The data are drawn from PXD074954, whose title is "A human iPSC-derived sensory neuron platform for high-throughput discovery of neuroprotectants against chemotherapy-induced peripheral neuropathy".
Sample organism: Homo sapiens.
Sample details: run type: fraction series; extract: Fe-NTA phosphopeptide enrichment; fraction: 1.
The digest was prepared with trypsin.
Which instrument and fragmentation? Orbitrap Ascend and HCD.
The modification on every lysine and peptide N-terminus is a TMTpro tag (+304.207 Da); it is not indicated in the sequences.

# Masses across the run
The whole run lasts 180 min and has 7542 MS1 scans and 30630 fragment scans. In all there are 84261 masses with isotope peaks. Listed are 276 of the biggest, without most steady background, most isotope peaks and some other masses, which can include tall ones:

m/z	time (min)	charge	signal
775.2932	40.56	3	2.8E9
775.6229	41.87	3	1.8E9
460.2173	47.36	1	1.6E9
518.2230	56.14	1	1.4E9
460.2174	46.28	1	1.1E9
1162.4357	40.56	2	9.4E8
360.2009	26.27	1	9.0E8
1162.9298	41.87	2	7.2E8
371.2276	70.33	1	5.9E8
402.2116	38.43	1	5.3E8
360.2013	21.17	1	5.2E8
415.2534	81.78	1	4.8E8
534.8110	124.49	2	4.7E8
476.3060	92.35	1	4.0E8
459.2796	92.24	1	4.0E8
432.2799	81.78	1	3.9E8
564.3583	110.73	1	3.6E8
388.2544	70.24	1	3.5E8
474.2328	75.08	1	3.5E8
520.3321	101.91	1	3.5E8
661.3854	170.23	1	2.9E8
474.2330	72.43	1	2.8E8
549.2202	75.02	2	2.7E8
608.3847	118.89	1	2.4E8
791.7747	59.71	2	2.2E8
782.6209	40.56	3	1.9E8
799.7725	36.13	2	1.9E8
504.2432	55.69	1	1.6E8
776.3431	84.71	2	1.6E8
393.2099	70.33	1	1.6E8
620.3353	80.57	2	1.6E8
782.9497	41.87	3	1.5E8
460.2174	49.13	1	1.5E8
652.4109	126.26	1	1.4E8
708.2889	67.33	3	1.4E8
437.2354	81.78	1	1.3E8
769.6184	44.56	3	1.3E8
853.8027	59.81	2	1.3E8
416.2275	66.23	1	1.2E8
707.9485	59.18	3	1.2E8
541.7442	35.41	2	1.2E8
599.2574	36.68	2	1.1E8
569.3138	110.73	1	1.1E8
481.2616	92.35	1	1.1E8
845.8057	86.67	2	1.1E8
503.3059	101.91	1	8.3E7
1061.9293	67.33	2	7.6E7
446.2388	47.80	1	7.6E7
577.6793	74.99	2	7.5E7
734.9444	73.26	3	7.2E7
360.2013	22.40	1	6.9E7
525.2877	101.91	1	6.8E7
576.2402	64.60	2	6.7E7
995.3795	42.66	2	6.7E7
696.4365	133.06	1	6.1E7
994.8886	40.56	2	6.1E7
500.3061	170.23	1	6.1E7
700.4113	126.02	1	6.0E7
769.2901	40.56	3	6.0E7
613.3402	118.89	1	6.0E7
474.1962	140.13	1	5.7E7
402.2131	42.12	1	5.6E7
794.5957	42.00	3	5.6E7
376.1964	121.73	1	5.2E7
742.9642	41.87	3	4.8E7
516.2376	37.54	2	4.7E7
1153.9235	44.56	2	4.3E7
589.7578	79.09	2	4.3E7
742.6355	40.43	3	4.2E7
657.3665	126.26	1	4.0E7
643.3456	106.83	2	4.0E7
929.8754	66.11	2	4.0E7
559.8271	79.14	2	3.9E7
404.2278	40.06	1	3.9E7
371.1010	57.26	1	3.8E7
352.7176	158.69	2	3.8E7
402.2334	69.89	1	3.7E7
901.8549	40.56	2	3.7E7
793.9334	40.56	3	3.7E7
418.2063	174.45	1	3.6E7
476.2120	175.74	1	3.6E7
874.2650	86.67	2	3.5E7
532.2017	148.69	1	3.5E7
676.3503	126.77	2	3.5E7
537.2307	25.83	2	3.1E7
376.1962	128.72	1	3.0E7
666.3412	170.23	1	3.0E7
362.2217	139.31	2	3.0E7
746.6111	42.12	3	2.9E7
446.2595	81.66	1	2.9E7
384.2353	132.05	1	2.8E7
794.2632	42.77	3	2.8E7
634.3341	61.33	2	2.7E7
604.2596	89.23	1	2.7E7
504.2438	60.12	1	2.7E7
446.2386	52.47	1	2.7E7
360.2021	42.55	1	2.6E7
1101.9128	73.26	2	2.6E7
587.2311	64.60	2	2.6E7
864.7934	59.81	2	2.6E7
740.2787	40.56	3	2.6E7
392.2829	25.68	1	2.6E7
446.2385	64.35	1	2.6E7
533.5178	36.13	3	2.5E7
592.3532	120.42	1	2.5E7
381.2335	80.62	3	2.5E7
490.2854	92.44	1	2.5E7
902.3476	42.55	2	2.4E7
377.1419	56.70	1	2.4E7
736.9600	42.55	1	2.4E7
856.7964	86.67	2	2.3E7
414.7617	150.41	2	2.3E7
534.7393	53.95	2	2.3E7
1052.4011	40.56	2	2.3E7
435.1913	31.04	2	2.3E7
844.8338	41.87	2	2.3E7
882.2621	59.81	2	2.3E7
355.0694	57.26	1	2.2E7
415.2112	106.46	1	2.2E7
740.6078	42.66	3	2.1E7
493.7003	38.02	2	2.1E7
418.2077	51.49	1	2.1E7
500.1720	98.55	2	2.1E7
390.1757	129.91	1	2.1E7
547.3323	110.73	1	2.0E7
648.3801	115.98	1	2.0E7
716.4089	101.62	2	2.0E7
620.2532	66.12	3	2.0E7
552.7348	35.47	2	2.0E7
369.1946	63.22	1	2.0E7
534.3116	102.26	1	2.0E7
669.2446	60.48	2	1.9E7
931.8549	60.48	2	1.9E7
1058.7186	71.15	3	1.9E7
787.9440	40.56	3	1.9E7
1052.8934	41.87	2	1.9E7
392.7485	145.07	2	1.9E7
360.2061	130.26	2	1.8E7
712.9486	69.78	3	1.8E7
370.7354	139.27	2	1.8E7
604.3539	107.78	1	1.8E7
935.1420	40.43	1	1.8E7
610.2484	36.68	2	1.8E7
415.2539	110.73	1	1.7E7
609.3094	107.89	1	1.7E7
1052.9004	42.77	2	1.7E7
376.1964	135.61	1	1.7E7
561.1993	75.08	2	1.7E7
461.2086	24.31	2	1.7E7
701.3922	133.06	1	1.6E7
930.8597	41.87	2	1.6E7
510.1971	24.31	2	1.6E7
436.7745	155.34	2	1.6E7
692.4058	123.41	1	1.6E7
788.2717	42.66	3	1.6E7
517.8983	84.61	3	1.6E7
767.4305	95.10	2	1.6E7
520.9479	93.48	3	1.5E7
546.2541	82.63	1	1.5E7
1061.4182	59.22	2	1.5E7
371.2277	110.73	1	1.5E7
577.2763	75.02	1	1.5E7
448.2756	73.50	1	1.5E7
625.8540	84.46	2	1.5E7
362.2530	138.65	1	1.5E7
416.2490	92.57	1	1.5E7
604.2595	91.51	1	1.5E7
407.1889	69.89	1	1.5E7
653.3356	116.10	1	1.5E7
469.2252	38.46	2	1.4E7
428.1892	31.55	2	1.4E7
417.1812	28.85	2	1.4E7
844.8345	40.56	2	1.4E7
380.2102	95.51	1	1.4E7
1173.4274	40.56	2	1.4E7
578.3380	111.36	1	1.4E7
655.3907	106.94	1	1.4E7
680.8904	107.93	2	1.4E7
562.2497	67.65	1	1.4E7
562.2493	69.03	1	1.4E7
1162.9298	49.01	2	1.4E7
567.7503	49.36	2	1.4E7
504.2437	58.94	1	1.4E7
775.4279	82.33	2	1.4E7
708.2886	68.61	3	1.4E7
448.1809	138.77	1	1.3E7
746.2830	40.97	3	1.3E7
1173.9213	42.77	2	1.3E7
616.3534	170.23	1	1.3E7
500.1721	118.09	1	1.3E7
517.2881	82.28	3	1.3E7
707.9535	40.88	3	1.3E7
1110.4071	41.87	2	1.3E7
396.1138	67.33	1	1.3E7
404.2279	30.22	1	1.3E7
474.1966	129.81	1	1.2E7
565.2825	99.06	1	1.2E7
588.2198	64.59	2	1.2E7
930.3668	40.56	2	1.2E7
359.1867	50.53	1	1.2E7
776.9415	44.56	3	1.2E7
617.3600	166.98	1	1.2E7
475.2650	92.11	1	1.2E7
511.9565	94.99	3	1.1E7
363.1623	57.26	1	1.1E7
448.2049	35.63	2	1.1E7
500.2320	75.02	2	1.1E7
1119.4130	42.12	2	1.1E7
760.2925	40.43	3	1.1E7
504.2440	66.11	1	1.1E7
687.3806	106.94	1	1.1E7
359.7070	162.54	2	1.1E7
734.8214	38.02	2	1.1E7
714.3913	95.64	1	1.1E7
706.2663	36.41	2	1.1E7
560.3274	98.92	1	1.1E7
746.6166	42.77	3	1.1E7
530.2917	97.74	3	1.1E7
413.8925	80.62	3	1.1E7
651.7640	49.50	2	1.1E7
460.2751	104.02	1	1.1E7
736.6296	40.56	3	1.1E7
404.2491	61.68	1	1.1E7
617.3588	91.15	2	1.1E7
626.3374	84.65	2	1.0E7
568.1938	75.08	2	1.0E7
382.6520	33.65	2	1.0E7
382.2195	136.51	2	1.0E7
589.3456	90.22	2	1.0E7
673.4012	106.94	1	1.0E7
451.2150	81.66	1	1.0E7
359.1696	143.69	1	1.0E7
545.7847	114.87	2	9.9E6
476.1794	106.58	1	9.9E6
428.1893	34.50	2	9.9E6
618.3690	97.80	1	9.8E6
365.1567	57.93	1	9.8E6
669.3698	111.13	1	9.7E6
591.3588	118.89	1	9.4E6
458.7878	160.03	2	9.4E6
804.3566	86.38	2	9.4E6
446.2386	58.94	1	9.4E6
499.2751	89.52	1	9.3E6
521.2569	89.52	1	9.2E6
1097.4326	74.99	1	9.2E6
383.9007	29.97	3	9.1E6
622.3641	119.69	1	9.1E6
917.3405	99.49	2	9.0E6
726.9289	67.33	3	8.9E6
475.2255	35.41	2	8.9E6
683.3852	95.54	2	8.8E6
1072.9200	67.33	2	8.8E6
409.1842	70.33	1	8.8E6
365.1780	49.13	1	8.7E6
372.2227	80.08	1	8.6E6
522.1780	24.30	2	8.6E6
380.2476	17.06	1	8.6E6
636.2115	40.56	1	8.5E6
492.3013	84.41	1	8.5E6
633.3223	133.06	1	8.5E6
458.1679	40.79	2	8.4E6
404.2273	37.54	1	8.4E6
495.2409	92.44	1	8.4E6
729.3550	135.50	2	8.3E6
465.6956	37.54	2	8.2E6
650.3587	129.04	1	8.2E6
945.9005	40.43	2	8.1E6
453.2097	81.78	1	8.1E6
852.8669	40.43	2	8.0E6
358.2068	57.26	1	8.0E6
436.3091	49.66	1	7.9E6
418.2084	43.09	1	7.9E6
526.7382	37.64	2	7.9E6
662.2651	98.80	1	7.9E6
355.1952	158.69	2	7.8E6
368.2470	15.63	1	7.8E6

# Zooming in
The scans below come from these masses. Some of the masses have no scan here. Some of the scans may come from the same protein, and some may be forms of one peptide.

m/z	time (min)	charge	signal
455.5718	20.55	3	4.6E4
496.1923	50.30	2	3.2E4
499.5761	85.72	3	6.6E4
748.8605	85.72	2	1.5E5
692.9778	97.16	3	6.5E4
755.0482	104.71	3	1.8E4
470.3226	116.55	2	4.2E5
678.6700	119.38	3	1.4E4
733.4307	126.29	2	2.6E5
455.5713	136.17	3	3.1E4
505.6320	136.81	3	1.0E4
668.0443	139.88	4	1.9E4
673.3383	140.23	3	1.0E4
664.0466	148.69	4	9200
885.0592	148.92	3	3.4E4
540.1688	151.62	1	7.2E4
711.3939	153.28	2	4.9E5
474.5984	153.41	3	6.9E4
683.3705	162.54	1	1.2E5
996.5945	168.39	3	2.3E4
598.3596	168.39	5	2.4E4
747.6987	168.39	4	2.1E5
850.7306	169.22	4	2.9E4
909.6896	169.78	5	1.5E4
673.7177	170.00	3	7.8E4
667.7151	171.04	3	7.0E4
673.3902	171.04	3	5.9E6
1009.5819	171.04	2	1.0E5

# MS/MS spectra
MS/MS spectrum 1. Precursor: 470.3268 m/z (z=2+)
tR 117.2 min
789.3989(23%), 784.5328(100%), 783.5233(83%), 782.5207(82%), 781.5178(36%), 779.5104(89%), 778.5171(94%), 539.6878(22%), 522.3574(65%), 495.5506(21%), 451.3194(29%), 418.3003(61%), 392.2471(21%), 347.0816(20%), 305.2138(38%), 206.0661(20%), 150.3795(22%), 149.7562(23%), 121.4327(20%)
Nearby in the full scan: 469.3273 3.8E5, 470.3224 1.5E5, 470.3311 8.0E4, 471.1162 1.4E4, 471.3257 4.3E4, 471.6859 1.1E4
Peak identities: -
ID: unknown

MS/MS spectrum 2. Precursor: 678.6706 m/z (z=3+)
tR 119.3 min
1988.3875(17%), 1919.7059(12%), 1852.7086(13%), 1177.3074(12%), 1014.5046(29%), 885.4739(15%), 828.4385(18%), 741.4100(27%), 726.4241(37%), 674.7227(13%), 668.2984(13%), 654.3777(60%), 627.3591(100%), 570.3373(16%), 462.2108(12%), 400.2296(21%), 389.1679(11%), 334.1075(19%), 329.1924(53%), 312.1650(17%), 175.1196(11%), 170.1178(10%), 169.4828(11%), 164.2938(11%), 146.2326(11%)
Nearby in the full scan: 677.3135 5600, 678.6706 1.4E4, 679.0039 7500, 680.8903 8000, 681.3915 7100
Peak identities:
175.1196 y1
329.1924 y3
400.2296 y4
570.3373 y6
627.3591 y7
726.4241 y8
654.3777 b3
741.4100 b4
828.4385 b5
1014.5046 b7
312.1650 y3-17
334.1075 internal GEM(ox)
ID: SYVSSGEM(ox)M(ox)VGGLAPGR
ID confidence: 99%
From: Glial fibrillary acidic protein (GFAP, P14136)

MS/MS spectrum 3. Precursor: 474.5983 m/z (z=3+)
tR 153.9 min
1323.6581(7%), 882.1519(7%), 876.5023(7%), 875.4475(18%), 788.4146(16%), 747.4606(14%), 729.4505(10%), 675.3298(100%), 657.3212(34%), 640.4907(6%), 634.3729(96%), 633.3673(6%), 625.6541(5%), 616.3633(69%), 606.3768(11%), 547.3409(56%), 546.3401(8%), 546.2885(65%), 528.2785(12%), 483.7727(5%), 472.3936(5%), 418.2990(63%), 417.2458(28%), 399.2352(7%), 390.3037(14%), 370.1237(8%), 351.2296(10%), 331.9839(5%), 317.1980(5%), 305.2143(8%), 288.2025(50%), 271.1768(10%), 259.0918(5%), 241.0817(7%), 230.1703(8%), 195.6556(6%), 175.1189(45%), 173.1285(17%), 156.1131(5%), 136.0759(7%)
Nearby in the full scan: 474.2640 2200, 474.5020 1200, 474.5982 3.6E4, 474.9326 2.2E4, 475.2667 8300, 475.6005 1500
Peak identities:
175.1189 y1
288.2025 y2
417.2458 y3
546.2885 y4
675.3298 y5
788.4146 y6
875.4475 y7
418.2990 b1
547.3409 b2
634.3729 b3
747.4606 b4
876.5023 b5
271.1768 y2-17
399.2352 y3-18
528.2785 y4-18
657.3212 y5-18
616.3633 b3-18
729.4505 b4-18
390.3037 a1
606.3768 a3
241.0817 internal EE-18
259.0918 internal EE
305.2143 cleaved tag
ID: IESLEEEIR
ID confidence: 99%
From: Glial fibrillary acidic protein (GFAP, P14136)

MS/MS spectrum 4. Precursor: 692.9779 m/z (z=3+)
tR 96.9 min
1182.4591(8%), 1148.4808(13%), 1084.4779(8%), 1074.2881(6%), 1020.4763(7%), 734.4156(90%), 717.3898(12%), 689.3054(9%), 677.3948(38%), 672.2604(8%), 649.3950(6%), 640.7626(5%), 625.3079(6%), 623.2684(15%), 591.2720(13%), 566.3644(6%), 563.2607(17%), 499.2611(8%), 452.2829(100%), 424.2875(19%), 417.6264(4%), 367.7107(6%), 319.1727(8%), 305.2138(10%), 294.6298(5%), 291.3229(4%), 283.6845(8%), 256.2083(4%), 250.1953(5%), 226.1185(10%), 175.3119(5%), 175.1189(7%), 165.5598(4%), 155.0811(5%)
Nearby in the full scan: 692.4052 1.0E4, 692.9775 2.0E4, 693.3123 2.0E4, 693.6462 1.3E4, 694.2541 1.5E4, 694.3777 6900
Peak identities:
175.1189 y1
319.1727 y3
563.2607 y5
672.2604 y12^2+
452.2829 b1
677.3948 b3
734.4156 b4
499.2611 y5-64
689.3054 y7-98
1148.4808 y11-98
1182.4591 y11-64
623.2684 y12-98^2+
717.3898 b4-17
424.2875 a1
649.3950 a3
155.0811 internal GP
226.1185 internal PQ
305.2138 cleaved tag
ID: FPQGPPSQM(ox)GS(ph)PM(ox)GSR
ID confidence: 95%
From: Paraspeckle component 1 (PSPC1, Q8WXF1)

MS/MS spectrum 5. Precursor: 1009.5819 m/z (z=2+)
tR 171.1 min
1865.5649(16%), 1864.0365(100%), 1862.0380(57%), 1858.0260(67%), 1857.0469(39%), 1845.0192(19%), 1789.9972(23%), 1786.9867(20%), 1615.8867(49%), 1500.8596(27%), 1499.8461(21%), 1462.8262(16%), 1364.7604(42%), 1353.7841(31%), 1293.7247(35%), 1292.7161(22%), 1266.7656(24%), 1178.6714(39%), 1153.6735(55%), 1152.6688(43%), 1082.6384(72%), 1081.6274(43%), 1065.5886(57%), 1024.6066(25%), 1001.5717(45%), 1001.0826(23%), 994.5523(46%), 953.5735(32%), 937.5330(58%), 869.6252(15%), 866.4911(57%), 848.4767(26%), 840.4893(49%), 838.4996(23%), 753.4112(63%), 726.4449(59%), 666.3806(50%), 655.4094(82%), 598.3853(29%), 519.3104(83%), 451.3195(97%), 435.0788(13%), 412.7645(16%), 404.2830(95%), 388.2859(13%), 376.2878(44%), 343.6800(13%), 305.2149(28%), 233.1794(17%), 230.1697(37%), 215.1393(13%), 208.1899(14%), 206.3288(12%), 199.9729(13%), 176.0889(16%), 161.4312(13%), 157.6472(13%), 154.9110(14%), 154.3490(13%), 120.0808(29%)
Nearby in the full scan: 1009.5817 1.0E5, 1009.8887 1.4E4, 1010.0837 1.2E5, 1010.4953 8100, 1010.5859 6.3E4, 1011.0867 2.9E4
Peak identities:
451.3195 y1
598.3853 y2
655.4094 y3
726.4449 y4
840.4893 y5
953.5735 y6
1024.6066 y7
1081.6274 y8
1152.6688 y9
1499.8461 y12
404.2830 b1
519.3104 b2
666.3806 b3
753.4112 b4
866.4911 b5
937.5330 b6
994.5523 b7
1065.5886 b8
1178.6714 b9
1292.7161 b10
848.4767 b5-18
376.2878 a1
838.4996 a5
120.0808 Imm-F
305.2149 cleaved tag
1153.6735 y9 13C
1500.8596 y12 13C
ID: VDFSLAGALNAGFK
ID confidence: 99%
From: Glial fibrillary acidic protein (GFAP, P14136)

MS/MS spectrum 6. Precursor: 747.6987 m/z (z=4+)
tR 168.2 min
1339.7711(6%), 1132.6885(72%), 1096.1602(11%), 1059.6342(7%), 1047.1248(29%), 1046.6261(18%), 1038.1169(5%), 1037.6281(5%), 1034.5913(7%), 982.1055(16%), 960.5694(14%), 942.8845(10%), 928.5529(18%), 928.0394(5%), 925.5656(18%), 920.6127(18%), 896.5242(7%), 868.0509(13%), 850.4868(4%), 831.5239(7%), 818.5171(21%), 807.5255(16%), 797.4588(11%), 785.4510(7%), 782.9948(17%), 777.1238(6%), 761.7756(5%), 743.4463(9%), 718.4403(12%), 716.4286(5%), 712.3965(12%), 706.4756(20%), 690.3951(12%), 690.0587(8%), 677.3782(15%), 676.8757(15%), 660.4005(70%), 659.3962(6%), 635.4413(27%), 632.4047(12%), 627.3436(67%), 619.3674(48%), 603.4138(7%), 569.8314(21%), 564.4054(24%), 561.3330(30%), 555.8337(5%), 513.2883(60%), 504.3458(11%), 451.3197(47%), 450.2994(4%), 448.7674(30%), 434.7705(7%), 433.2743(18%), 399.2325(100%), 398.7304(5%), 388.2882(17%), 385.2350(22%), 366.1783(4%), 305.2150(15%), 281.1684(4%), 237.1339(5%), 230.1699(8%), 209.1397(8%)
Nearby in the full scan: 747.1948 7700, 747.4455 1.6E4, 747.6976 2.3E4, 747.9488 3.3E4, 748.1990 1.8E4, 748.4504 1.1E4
Peak identities:
451.3197 y1
564.4054 y2
635.4413 y3
706.4756 y4
807.5255 y5
920.6127 y6
1132.6885 y8
782.9948 y9^2+
818.5171 y10^2+
868.0509 y11^2+
925.5656 y12^2+
982.1055 y13^2+
1046.6261 y14^2+
1096.1602 y15^2+
433.2743 b1
561.3330 b2
660.4005 b3
797.4588 b4
399.2325 b4^2+
896.5242 b5
448.7674 b5^2+
513.2883 b6^2+
569.8314 b7^2+
627.3436 b8^2+
676.8757 b9^2+
712.3965 b10^2+
928.5529 b11^2+
619.3674 b11^3+
1034.5913 b13^2+
690.0587 b13^3+
1037.6281 y14-18^2+
1038.1169 y14-17^2+
632.4047 a3
743.4463 p-17^4+
209.1397 internal VH-28
237.1339 internal VH
366.1783 internal HVE
504.3458 internal AK
603.4138 internal VAK
716.4286 internal AKPD
718.4403 internal DVAK
305.2150 cleaved tag
677.3782 b9^2+ 13C
690.3951 b13^3+ 13C
1047.1248 y14^2+ 13C
ID: QQVHVELDVAKPDLTAALK
ID confidence: 99%
From: Glial fibrillary acidic protein (GFAP, P14136)

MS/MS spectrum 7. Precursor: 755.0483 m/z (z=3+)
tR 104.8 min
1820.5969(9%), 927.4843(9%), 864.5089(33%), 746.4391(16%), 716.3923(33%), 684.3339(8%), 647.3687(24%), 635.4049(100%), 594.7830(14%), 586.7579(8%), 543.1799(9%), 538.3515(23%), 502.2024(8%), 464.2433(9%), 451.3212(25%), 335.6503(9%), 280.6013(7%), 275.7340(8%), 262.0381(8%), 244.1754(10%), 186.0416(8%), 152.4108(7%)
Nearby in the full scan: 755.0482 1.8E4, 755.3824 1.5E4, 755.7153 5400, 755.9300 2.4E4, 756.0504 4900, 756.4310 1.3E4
Peak identities:
451.3212 y1
538.3515 y2
635.4049 y3
864.5089 y5
647.3687 b3
746.4391 y4-17
716.3923 b4-98
927.4843 b6-98
ID: LDNS(ph)PNM(ox)NITQPSK
ID confidence: 99%
From: Nuclear receptor coactivator 3 (NCOA3, Q9Y6Q9)

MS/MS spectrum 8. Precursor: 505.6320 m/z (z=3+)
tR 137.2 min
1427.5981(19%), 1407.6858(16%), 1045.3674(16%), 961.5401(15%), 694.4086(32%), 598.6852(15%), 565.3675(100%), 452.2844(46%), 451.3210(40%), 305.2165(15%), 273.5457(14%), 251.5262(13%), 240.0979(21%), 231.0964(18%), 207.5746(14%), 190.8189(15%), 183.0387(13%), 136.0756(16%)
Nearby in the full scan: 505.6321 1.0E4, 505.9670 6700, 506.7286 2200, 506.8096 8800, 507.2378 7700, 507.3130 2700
Peak identities:
451.3210 y1
452.2844 b1
565.3675 b2
694.4086 b3
305.2165 cleaved tag
ID: FLEQQNK
ID confidence: 65%
Also possible: another sequence or form (35%)
From: Glial fibrillary acidic protein (GFAP, P14136) (or a close relative), if the peptide is right

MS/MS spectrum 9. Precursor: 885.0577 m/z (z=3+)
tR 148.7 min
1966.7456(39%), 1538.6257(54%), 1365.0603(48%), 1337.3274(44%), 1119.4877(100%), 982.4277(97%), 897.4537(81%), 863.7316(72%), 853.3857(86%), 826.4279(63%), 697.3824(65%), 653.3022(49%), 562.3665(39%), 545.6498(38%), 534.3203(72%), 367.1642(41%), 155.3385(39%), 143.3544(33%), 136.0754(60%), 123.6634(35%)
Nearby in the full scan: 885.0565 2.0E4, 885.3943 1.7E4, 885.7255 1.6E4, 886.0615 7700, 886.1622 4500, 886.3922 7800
Peak identities:
653.3022 y4
853.3857 y6
982.4277 y7
1119.4877 y8
1538.6257 y12
534.3203 b2
697.3824 b3
826.4279 b4
897.4537 b5
136.0754 Imm-Y
ID: TQYEAM(ox)ASSNMHEAEEWYR
ID confidence: 90%
Also possible: TQYEAMASSNM(ox)HEAEEWYR (5%)
From: Glial fibrillary acidic protein (GFAP, P14136)

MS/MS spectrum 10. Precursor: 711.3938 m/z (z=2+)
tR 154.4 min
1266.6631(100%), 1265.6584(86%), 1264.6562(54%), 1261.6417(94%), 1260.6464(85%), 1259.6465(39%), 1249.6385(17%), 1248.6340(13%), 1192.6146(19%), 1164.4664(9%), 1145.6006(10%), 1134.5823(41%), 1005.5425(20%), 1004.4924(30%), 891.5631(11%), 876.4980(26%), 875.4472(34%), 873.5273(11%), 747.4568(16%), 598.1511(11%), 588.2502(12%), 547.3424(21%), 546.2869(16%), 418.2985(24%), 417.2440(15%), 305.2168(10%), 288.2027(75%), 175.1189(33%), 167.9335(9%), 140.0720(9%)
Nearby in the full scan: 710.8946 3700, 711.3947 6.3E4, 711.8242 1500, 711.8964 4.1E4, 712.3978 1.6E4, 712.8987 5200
Same neutral mass as scan 3, in a different charge state and at about the same time. Shared peaks include that scan's b2, b4, b5, y1, y2, y3, y4 and y7.
Peak identities:
175.1189 y1
288.2027 y2
417.2440 y3
546.2869 y4
875.4472 y7
1004.4924 y8
418.2985 b1
547.3424 b2
747.4568 b4
876.4980 b5
1005.5425 b6
1134.5823 b7
305.2168 cleaved tag
ID: IESLEEEIR
ID confidence: 99%
From: Glial fibrillary acidic protein (GFAP, P14136)

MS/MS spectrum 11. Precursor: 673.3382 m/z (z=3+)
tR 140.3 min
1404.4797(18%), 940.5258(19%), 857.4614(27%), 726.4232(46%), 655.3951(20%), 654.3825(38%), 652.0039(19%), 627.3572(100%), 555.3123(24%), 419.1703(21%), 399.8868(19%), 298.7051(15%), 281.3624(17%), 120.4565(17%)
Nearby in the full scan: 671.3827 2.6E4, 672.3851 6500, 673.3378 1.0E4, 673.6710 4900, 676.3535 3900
Against scan 2, this peptide measures about 16.00 Da lighter. Shared peaks include that scan's b3, y7 and y8.
Peak identities:
627.3572 y7
726.4232 y8
857.4614 y9
555.3123 b2
654.3825 b3
652.0039 p-64^3+
ID: SYVSSGEM(ox)MVGGLAPGR
ID confidence: 85%
Also possible: SYVSSGEMM(ox)VGGLAPGR (5%)
From: Glial fibrillary acidic protein (GFAP, P14136)

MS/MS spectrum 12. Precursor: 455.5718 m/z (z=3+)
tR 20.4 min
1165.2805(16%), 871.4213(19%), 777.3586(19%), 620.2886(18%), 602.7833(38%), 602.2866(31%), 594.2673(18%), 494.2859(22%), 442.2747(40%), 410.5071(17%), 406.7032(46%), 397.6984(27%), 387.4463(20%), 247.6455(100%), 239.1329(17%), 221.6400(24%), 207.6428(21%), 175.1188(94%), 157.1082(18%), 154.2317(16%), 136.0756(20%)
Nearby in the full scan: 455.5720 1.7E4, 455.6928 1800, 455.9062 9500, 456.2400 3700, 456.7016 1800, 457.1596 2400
Peak identities:
175.1188 y1
494.2859 y3
247.6455 y3^2+
397.6984 y6^2+
442.2747 b1
221.6400 b1^2+
871.4213 b5
157.1082 y1-18
239.1329 y3-17^2+
777.3586 y6-17
136.0756 Imm-Y
ID: HEANDYRR
ID confidence: 55%
Also possible: another sequence or form (45%)
From: Glial fibrillary acidic protein (GFAP, P14136), if the peptide is right

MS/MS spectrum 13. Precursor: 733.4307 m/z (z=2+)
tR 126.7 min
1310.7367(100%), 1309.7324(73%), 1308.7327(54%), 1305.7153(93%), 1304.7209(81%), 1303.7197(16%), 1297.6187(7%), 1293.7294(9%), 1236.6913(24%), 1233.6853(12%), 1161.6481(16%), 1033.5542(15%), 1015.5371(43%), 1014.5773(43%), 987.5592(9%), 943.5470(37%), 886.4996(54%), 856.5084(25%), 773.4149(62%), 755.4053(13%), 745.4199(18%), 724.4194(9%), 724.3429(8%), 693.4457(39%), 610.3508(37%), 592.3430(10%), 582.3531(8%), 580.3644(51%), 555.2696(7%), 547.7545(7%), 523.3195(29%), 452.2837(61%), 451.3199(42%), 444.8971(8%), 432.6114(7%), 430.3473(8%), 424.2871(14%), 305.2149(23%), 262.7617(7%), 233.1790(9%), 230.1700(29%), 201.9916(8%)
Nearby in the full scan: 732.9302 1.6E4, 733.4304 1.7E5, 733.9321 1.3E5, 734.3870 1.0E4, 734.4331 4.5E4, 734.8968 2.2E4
Peak identities:
451.3199 y1
580.3644 y2
693.4457 y3
856.5084 y4
943.5470 y5
1014.5773 y6
452.2837 b1
523.3195 b2
610.3508 b3
773.4149 b4
886.4996 b5
1015.5371 b6
592.3430 b3-18
755.4053 b4-18
424.2871 a1
582.3531 a3
745.4199 a4
724.4194 p-18^2+
305.2149 cleaved tag
ID: FASYIEK
ID confidence: 99%
From: Glial fibrillary acidic protein (GFAP, P14136)

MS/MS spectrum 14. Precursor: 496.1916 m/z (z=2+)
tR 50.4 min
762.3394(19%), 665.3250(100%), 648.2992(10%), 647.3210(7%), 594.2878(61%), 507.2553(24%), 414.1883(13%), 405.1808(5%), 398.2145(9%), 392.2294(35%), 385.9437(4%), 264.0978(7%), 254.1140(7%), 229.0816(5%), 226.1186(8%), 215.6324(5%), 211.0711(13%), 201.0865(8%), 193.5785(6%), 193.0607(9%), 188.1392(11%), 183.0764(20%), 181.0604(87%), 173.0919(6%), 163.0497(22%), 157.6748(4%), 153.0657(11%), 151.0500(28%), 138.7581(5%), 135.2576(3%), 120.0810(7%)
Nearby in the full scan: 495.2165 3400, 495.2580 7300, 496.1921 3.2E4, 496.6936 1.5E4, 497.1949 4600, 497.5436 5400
Peak identities: -
ID: not identified

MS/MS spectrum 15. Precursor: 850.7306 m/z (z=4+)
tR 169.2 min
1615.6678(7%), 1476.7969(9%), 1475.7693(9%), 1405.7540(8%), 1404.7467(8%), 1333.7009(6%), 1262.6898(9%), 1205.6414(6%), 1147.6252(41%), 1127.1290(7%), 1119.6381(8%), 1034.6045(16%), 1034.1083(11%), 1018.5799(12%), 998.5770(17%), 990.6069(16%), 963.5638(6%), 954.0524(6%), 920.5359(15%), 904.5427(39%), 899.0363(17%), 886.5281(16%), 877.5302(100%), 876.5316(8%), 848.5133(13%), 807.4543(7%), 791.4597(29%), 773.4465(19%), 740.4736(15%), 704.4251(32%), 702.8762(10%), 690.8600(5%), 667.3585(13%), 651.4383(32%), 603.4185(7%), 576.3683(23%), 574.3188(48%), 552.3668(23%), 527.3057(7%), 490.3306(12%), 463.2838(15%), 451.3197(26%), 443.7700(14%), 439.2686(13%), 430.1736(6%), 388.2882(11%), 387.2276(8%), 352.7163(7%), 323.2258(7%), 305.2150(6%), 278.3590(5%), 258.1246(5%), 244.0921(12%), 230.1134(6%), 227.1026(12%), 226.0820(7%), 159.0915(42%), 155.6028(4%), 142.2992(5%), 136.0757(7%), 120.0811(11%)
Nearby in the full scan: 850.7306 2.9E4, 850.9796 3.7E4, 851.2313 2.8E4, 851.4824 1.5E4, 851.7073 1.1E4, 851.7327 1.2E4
Peak identities:
451.3197 y1
552.3668 y2
651.4383 y3
877.5302 y5
439.2686 y5^2+
990.6069 y6
740.4736 y8^2+
848.5133 y10^2+
899.0363 y11^2+
998.5770 y13^2+
1034.1083 y14^2+
1127.1290 y15^2+
463.2838 b2
576.3683 b3
704.4251 b4
791.4597 b5
904.5427 b6
1018.5799 b7
1147.6252 b8
1333.7009 b9
1404.7467 b10
1475.7693 b11
1205.6414 b17^2+
954.0524 y12-18^2+
773.4465 b5-18
886.5281 b6-18
1119.6381 a8
226.0820 internal NE-18
227.1026 internal PE
230.1134 internal QT
244.0921 internal NE
258.1246 internal WA
430.1736 internal NEW
490.3306 internal GK
603.4185 internal GKL
159.0915 Imm-W
305.2150 cleaved tag
1034.6045 y14^2+ 13C
1405.7540 b10 13C
ID: SALQSINEWAAQTTDGKLPEVTK
ID confidence: 99%
From: Serpin H1 (SERPINH1, P50454)

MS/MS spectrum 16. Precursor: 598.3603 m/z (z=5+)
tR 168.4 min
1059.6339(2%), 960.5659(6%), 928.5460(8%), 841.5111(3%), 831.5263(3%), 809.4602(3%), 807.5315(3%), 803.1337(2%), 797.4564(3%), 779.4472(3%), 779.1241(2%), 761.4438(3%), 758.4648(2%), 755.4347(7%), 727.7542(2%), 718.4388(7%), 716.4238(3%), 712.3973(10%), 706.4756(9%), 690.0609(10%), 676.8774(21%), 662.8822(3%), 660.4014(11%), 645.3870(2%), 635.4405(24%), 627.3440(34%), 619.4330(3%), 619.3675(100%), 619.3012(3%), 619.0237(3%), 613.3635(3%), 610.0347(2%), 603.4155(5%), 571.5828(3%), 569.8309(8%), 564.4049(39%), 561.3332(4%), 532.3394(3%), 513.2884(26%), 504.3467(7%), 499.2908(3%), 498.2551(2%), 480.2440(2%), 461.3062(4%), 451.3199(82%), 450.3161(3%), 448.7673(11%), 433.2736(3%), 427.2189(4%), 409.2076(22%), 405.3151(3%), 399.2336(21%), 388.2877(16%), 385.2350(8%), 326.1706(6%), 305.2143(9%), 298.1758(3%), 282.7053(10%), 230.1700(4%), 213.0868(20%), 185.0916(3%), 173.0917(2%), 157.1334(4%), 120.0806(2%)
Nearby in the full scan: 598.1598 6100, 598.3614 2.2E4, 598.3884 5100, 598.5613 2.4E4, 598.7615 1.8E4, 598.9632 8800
The same neutral mass as scan 6, at another charge and at about the same time. Shared peaks include scan 6's b11^2+, b11^3+, b13^3+, y1, y2, y3, y4 and y5.
Peak identities:
451.3199 y1
564.4049 y2
282.7053 y2^2+
635.4405 y3
706.4756 y4
807.5315 y5
433.2736 b1
561.3332 b2
660.4014 b3
797.4564 b4
399.2336 b4^2+
448.7673 b5^2+
513.2884 b6^2+
569.8309 b7^2+
627.3440 b8^2+
676.8774 b9^2+
712.3973 b10^2+
928.5460 b11^2+
619.3675 b11^3+
690.0609 b13^3+
727.7542 b14^3+
761.4438 b15^3+
779.4472 b4-18
173.0917 internal TA
185.0916 internal PD-28
213.0868 internal PD
326.1706 internal PDL
427.2189 internal PDLT
498.2551 internal PDLTA
504.3467 internal AK
603.4155 internal VAK
645.3870 internal KPD
716.4238 internal AKPD
718.4388 internal DVAK
305.2143 cleaved tag
ID: QQVHVELDVAKPDLTAALK
ID confidence: 99%
From: Glial fibrillary acidic protein (GFAP, P14136)

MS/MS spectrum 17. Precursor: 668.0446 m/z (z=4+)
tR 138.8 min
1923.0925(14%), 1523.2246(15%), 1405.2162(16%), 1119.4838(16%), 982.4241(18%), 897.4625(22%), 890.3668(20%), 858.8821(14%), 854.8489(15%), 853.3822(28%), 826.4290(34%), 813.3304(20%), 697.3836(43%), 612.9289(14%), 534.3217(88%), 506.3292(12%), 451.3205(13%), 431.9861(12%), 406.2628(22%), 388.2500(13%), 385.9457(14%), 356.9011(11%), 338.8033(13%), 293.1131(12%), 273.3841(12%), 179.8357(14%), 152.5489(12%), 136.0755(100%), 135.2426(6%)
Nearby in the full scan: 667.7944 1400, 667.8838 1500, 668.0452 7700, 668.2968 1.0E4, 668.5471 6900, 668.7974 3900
Against scan 9, the neutral mass is about 16.00 Da heavier. Shared peaks include that scan's b2, b3, b4, b5, y6, y7 and y8.
Peak identities:
853.3822 y6
982.4241 y7
1119.4838 y8
813.3304 y13^2+
406.2628 b1
534.3217 b2
697.3836 b3
826.4290 b4
897.4625 b5
506.3292 a2
293.1131 internal YE
136.0755 Imm-Y
ID: TQYEAM(ox)ASSNM(ox)HEAEEWYR
ID confidence: 99%
From: Glial fibrillary acidic protein (GFAP, P14136)

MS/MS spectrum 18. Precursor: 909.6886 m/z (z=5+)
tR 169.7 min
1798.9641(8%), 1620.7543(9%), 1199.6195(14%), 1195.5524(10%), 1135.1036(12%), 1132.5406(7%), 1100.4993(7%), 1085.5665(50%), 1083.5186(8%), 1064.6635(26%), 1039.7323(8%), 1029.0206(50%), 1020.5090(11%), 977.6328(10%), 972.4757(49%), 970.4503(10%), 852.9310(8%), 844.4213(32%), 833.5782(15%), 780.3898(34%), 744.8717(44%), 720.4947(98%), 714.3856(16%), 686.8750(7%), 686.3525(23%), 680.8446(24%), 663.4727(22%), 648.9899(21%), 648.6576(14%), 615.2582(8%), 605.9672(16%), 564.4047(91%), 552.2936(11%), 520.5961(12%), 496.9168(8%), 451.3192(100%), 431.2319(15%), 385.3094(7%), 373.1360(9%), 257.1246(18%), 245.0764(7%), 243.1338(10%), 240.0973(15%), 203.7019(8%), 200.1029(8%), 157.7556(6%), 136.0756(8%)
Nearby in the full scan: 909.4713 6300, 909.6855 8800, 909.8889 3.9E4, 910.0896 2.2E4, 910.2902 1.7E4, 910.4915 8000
Peak identities:
451.3192 y1
564.4047 y2
663.4727 y3
720.4947 y4
833.5782 y5
977.6328 y7
1064.6635 y8
714.3856 b4
431.2319 b5^2+
552.2936 b7^2+
680.8446 b9^2+
744.8717 b10^2+
780.3898 b11^2+
844.4213 b12^2+
972.4757 b14^2+
1029.0206 b15^2+
1085.5665 b16^2+
1135.1036 b17^2+
1199.6195 b18^2+
1020.5090 b15-17^2+
200.1029 internal QA
243.1338 internal IE
245.0764 internal DE
257.1246 internal QQ
373.1360 internal QDE
ID: ANSHFIEEQQAQQQLIVEQQDEQLELVSGSIGVLK
ID confidence: 99%
From: Syntaxin-6 (STX6, O43752)

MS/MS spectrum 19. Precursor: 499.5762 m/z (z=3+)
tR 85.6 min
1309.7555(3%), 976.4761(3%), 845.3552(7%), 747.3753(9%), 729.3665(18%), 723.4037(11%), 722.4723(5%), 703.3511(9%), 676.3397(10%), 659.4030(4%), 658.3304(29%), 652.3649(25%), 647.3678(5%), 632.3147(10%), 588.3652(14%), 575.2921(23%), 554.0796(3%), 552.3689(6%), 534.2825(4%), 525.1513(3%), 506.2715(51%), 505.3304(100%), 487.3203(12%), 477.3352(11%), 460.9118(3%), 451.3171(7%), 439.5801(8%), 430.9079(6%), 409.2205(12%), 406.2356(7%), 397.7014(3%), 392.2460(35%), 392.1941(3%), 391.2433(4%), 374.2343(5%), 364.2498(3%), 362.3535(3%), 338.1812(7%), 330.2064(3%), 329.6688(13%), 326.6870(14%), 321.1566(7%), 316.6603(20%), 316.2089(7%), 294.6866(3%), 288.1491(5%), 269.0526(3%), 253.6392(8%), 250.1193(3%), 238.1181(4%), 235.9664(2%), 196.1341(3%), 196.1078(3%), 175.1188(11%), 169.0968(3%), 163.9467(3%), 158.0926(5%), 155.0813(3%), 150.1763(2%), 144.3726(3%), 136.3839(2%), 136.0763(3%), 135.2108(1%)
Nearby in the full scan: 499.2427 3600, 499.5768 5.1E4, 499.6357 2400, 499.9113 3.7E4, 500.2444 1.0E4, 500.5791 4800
Peak identities:
175.1188 y1
338.1812 y2
409.2205 y3
506.2715 y4
253.6392 y4^2+
845.3552 y7
392.2460 b1
505.3304 b2
652.3649 b3
723.4037 b4
158.0926 y1-17
321.1566 y2-17
392.1941 y3-17
575.2921 y5-98
288.1491 y5-98^2+
676.3397 y6-98
747.3753 y7-98
487.3203 b2-18
588.3652 b3-64
659.4030 b4-64
364.2498 a1
477.3352 a2
169.0968 internal PA
269.0526 internal TS(ph)
136.0763 Imm-Y
ID: SLM(ox)ATS(ph)PAYR
ID confidence: 99%
From: Zinc finger protein 608 (ZNF608, Q9ULD9)

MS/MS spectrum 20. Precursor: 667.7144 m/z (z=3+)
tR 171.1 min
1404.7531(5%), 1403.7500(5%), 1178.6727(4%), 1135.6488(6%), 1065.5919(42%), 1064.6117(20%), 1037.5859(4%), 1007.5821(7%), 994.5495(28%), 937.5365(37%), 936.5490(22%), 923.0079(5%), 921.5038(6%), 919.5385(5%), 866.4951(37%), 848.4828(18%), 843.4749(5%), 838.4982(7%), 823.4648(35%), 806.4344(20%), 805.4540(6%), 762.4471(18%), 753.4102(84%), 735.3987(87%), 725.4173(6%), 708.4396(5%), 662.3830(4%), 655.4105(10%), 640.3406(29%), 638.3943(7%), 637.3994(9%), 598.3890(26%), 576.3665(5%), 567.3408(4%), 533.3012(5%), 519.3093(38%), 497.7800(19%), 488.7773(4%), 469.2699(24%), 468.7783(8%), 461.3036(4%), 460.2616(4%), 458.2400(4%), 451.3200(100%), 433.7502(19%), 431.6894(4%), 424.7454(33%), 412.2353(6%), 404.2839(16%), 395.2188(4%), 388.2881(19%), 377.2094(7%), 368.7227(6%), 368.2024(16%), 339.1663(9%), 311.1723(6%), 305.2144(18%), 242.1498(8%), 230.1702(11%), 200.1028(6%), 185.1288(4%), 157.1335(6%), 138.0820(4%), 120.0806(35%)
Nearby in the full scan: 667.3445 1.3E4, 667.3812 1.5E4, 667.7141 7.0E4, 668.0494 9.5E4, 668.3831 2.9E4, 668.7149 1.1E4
Relative to scan 5, the neutral mass is about 17.03 Da lighter. Recurring here: scan 5's b5, b6, b7, b8, b9, y1, y2 and y3. Shifted by that mass: scan 5's y5 to 823.4648, y6 to 936.5490, y7 to 1007.5821, y8 to 1064.6117, y9 to 1135.6488.
Peak identities:
451.3200 y1
598.3890 y2
655.4105 y3
823.4648 y5
412.2353 y5^2+
936.5490 y6
468.7783 y6^2+
1007.5821 y7
1064.6117 y8
1135.6488 y9
404.2839 b1
519.3093 b2
753.4102 b4
866.4951 b5
937.5365 b6
994.5495 b7
1065.5919 b8
1178.6727 b9
1403.7500 b12
637.3994 y3-18
708.4396 y4-18
806.4344 y5-17
460.2616 y6-17^2+
735.3987 b4-18
848.4828 b5-18
725.4173 a4
838.4982 a5
157.1335 internal LA-28
185.1288 internal LA
200.1028 internal AGA
242.1498 internal LAG
339.1663 internal GALN(-nh3)
120.0806 Imm-F
305.2144 cleaved tag
1404.7531 b12 13C
ID: VDFSLAGALN(-nh3)AGFK
ID confidence: 75%
Also possible: another sequence or form (25%)
From: Glial fibrillary acidic protein (GFAP, P14136), if the peptide is right

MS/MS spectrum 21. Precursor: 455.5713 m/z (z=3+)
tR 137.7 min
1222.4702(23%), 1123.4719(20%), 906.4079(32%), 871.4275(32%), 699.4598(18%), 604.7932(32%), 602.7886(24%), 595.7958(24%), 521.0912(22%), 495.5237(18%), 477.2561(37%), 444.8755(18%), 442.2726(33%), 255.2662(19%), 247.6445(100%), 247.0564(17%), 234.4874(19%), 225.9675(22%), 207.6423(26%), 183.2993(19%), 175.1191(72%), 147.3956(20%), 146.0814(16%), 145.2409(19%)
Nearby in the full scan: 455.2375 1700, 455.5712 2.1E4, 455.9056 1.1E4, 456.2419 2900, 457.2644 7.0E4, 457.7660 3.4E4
Peak identities:
175.1191 y1
247.6445 y3^2+
442.2726 b1
871.4275 b5
595.7958 b7^2+
477.2561 y3-17
906.4079 y7-17
ID: HEANDYRR
ID confidence: 45%
Also possible: another sequence or form (55%)
From: Glial fibrillary acidic protein (GFAP, P14136), if the peptide is right

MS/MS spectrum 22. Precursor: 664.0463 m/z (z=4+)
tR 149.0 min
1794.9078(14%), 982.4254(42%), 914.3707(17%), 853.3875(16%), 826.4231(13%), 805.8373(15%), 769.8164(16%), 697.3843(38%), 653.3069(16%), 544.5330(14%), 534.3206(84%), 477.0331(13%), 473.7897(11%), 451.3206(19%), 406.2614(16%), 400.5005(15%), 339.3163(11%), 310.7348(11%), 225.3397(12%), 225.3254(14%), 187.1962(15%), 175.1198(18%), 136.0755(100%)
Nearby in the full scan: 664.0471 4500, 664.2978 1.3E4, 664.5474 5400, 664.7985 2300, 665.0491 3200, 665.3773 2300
Same neutral mass as scan 9, at another charge and at about the same time. The peaks in common include scan 9's b2, b3, b4, y4, y6 and y7.
Peak identities:
175.1198 y1
653.3069 y4
853.3875 y6
982.4254 y7
769.8164 y12^2+
914.3707 y15^2+
406.2614 b1
534.3206 b2
697.3843 b3
826.4231 b4
136.0755 Imm-Y
ID: TQYEAM(ox)ASSNMHEAEEWYR
ID confidence: 95%
Also possible: TQYEAMASSNM(ox)HEAEEWYR (5%)
From: Glial fibrillary acidic protein (GFAP, P14136)

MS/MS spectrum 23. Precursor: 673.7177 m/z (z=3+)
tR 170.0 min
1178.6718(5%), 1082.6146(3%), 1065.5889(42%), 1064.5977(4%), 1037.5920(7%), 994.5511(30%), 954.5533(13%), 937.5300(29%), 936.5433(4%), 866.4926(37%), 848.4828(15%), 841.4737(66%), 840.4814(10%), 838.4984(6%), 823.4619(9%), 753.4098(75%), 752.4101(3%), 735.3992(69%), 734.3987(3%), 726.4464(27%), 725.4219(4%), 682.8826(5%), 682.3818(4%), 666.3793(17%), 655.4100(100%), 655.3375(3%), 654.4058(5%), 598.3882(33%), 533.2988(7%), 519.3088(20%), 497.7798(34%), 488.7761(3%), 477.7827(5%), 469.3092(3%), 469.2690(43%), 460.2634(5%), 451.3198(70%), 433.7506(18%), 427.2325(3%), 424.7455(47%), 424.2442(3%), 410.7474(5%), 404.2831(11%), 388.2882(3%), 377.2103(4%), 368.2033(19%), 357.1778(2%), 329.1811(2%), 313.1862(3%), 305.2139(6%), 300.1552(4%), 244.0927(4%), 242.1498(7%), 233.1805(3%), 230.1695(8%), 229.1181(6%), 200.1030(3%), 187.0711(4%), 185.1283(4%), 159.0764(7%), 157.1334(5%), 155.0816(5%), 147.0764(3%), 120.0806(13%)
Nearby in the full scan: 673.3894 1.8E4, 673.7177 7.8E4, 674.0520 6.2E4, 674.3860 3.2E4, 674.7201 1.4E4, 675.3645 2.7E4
Compared with scan 5, the neutral mass is about 0.98 Da heavier. The peaks in common include scan 5's b6, b7, b8, b9, y1, y2, y3 and y4. Moved by the same mass: scan 5's y5 to 841.4737, y6 to 954.5533, y8 to 1082.6146.
Peak identities:
451.3198 y1
598.3882 y2
655.4100 y3
726.4464 y4
841.4737 y5
954.5533 y6
477.7827 y6^2+
1082.6146 y8
404.2831 b1
519.3088 b2
666.3793 b3
753.4098 b4
866.4926 b5
937.5300 b6
994.5511 b7
1065.5889 b8
1178.6718 b9
469.2690 y6-17^2+
533.2988 y8-17^2+
735.3992 b4-18
848.4828 b5-18
838.4984 a5
1037.5920 a8
157.1334 internal LA-28
159.0764 internal N(deam)A-28
185.1283 internal LA
187.0711 internal N(deam)A
200.1030 internal AGA
229.1181 internal LN(deam)
242.1498 internal LAG
244.0927 internal N(deam)AG
300.1552 internal ALN(deam)
313.1862 internal LAGA
329.1811 internal SLAG
357.1778 internal GALN(deam)
120.0806 Imm-F
305.2139 cleaved tag
ID: VDFSLAGALN(deam)AGFK
ID confidence: 99%
From: Glial fibrillary acidic protein (GFAP, P14136)

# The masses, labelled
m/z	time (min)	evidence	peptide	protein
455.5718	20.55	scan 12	HEANDYRR (uncertain)	GFAP, if the peptide is right
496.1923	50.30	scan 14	unknown	-
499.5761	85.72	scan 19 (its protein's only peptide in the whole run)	SLM(ox)ATS(ph)PAYR	ZNF608 (rests on one peptide)
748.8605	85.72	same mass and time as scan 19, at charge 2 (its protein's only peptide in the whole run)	SLM(ox)ATS(ph)PAYR	ZNF608 (rests on one peptide)
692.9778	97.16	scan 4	FPQGPPSQM(ox)GS(ph)PM(ox)GSR	PSPC1
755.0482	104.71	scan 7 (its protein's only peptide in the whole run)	LDNS(ph)PNM(ox)NITQPSK	NCOA3 (rests on one peptide)
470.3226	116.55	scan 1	unknown	-
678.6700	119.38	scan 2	SYVSSGEM(ox)M(ox)VGGLAPGR	GFAP
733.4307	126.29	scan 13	FASYIEK	GFAP
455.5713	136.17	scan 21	HEANDYRR (only a guess)	GFAP, if the peptide is right
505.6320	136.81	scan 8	FLEQQNK (uncertain)	GFAP (or a close relative), if the peptide is right
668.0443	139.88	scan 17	TQYEAM(ox)ASSNM(ox)HEAEEWYR	GFAP
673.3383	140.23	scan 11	SYVSSGEM(ox)MVGGLAPGR (site uncertain)	GFAP
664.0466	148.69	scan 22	TQYEAM(ox)ASSNMHEAEEWYR (site uncertain)	GFAP
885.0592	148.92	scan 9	TQYEAM(ox)ASSNMHEAEEWYR (site uncertain)	GFAP
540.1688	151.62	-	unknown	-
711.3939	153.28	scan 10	IESLEEEIR	GFAP
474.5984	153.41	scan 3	IESLEEEIR	GFAP
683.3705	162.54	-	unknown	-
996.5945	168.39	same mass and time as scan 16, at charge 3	QQVHVELDVAKPDLTAALK	GFAP
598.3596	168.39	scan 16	QQVHVELDVAKPDLTAALK	GFAP
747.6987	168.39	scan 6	QQVHVELDVAKPDLTAALK	GFAP
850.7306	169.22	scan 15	SALQSINEWAAQTTDGKLPEVTK	SERPINH1
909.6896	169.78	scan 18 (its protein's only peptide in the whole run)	ANSHFIEEQQAQQQLIVEQQDEQLELVSGSIGVLK	STX6 (rests on one peptide)
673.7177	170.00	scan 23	VDFSLAGALN(deam)AGFK	GFAP
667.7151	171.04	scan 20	VDFSLAGALN(-nh3)AGFK (uncertain)	GFAP, if the peptide is right
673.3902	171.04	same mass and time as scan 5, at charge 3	VDFSLAGALNAGFK	GFAP
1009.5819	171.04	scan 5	VDFSLAGALNAGFK	GFAP

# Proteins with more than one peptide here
- Scans 2, 3, 5, 6, 9, 10, 11, 13, 16, 17, 22 and 23: 6 peptides of Glial fibrillary acidic protein (GFAP, P14136). These scans cover residues 13-29, 50-63, 80-86, 190-198, 218-236 and 240-258 of its 432 residues. Scans 8, 12, 20 and 21 may belong here too.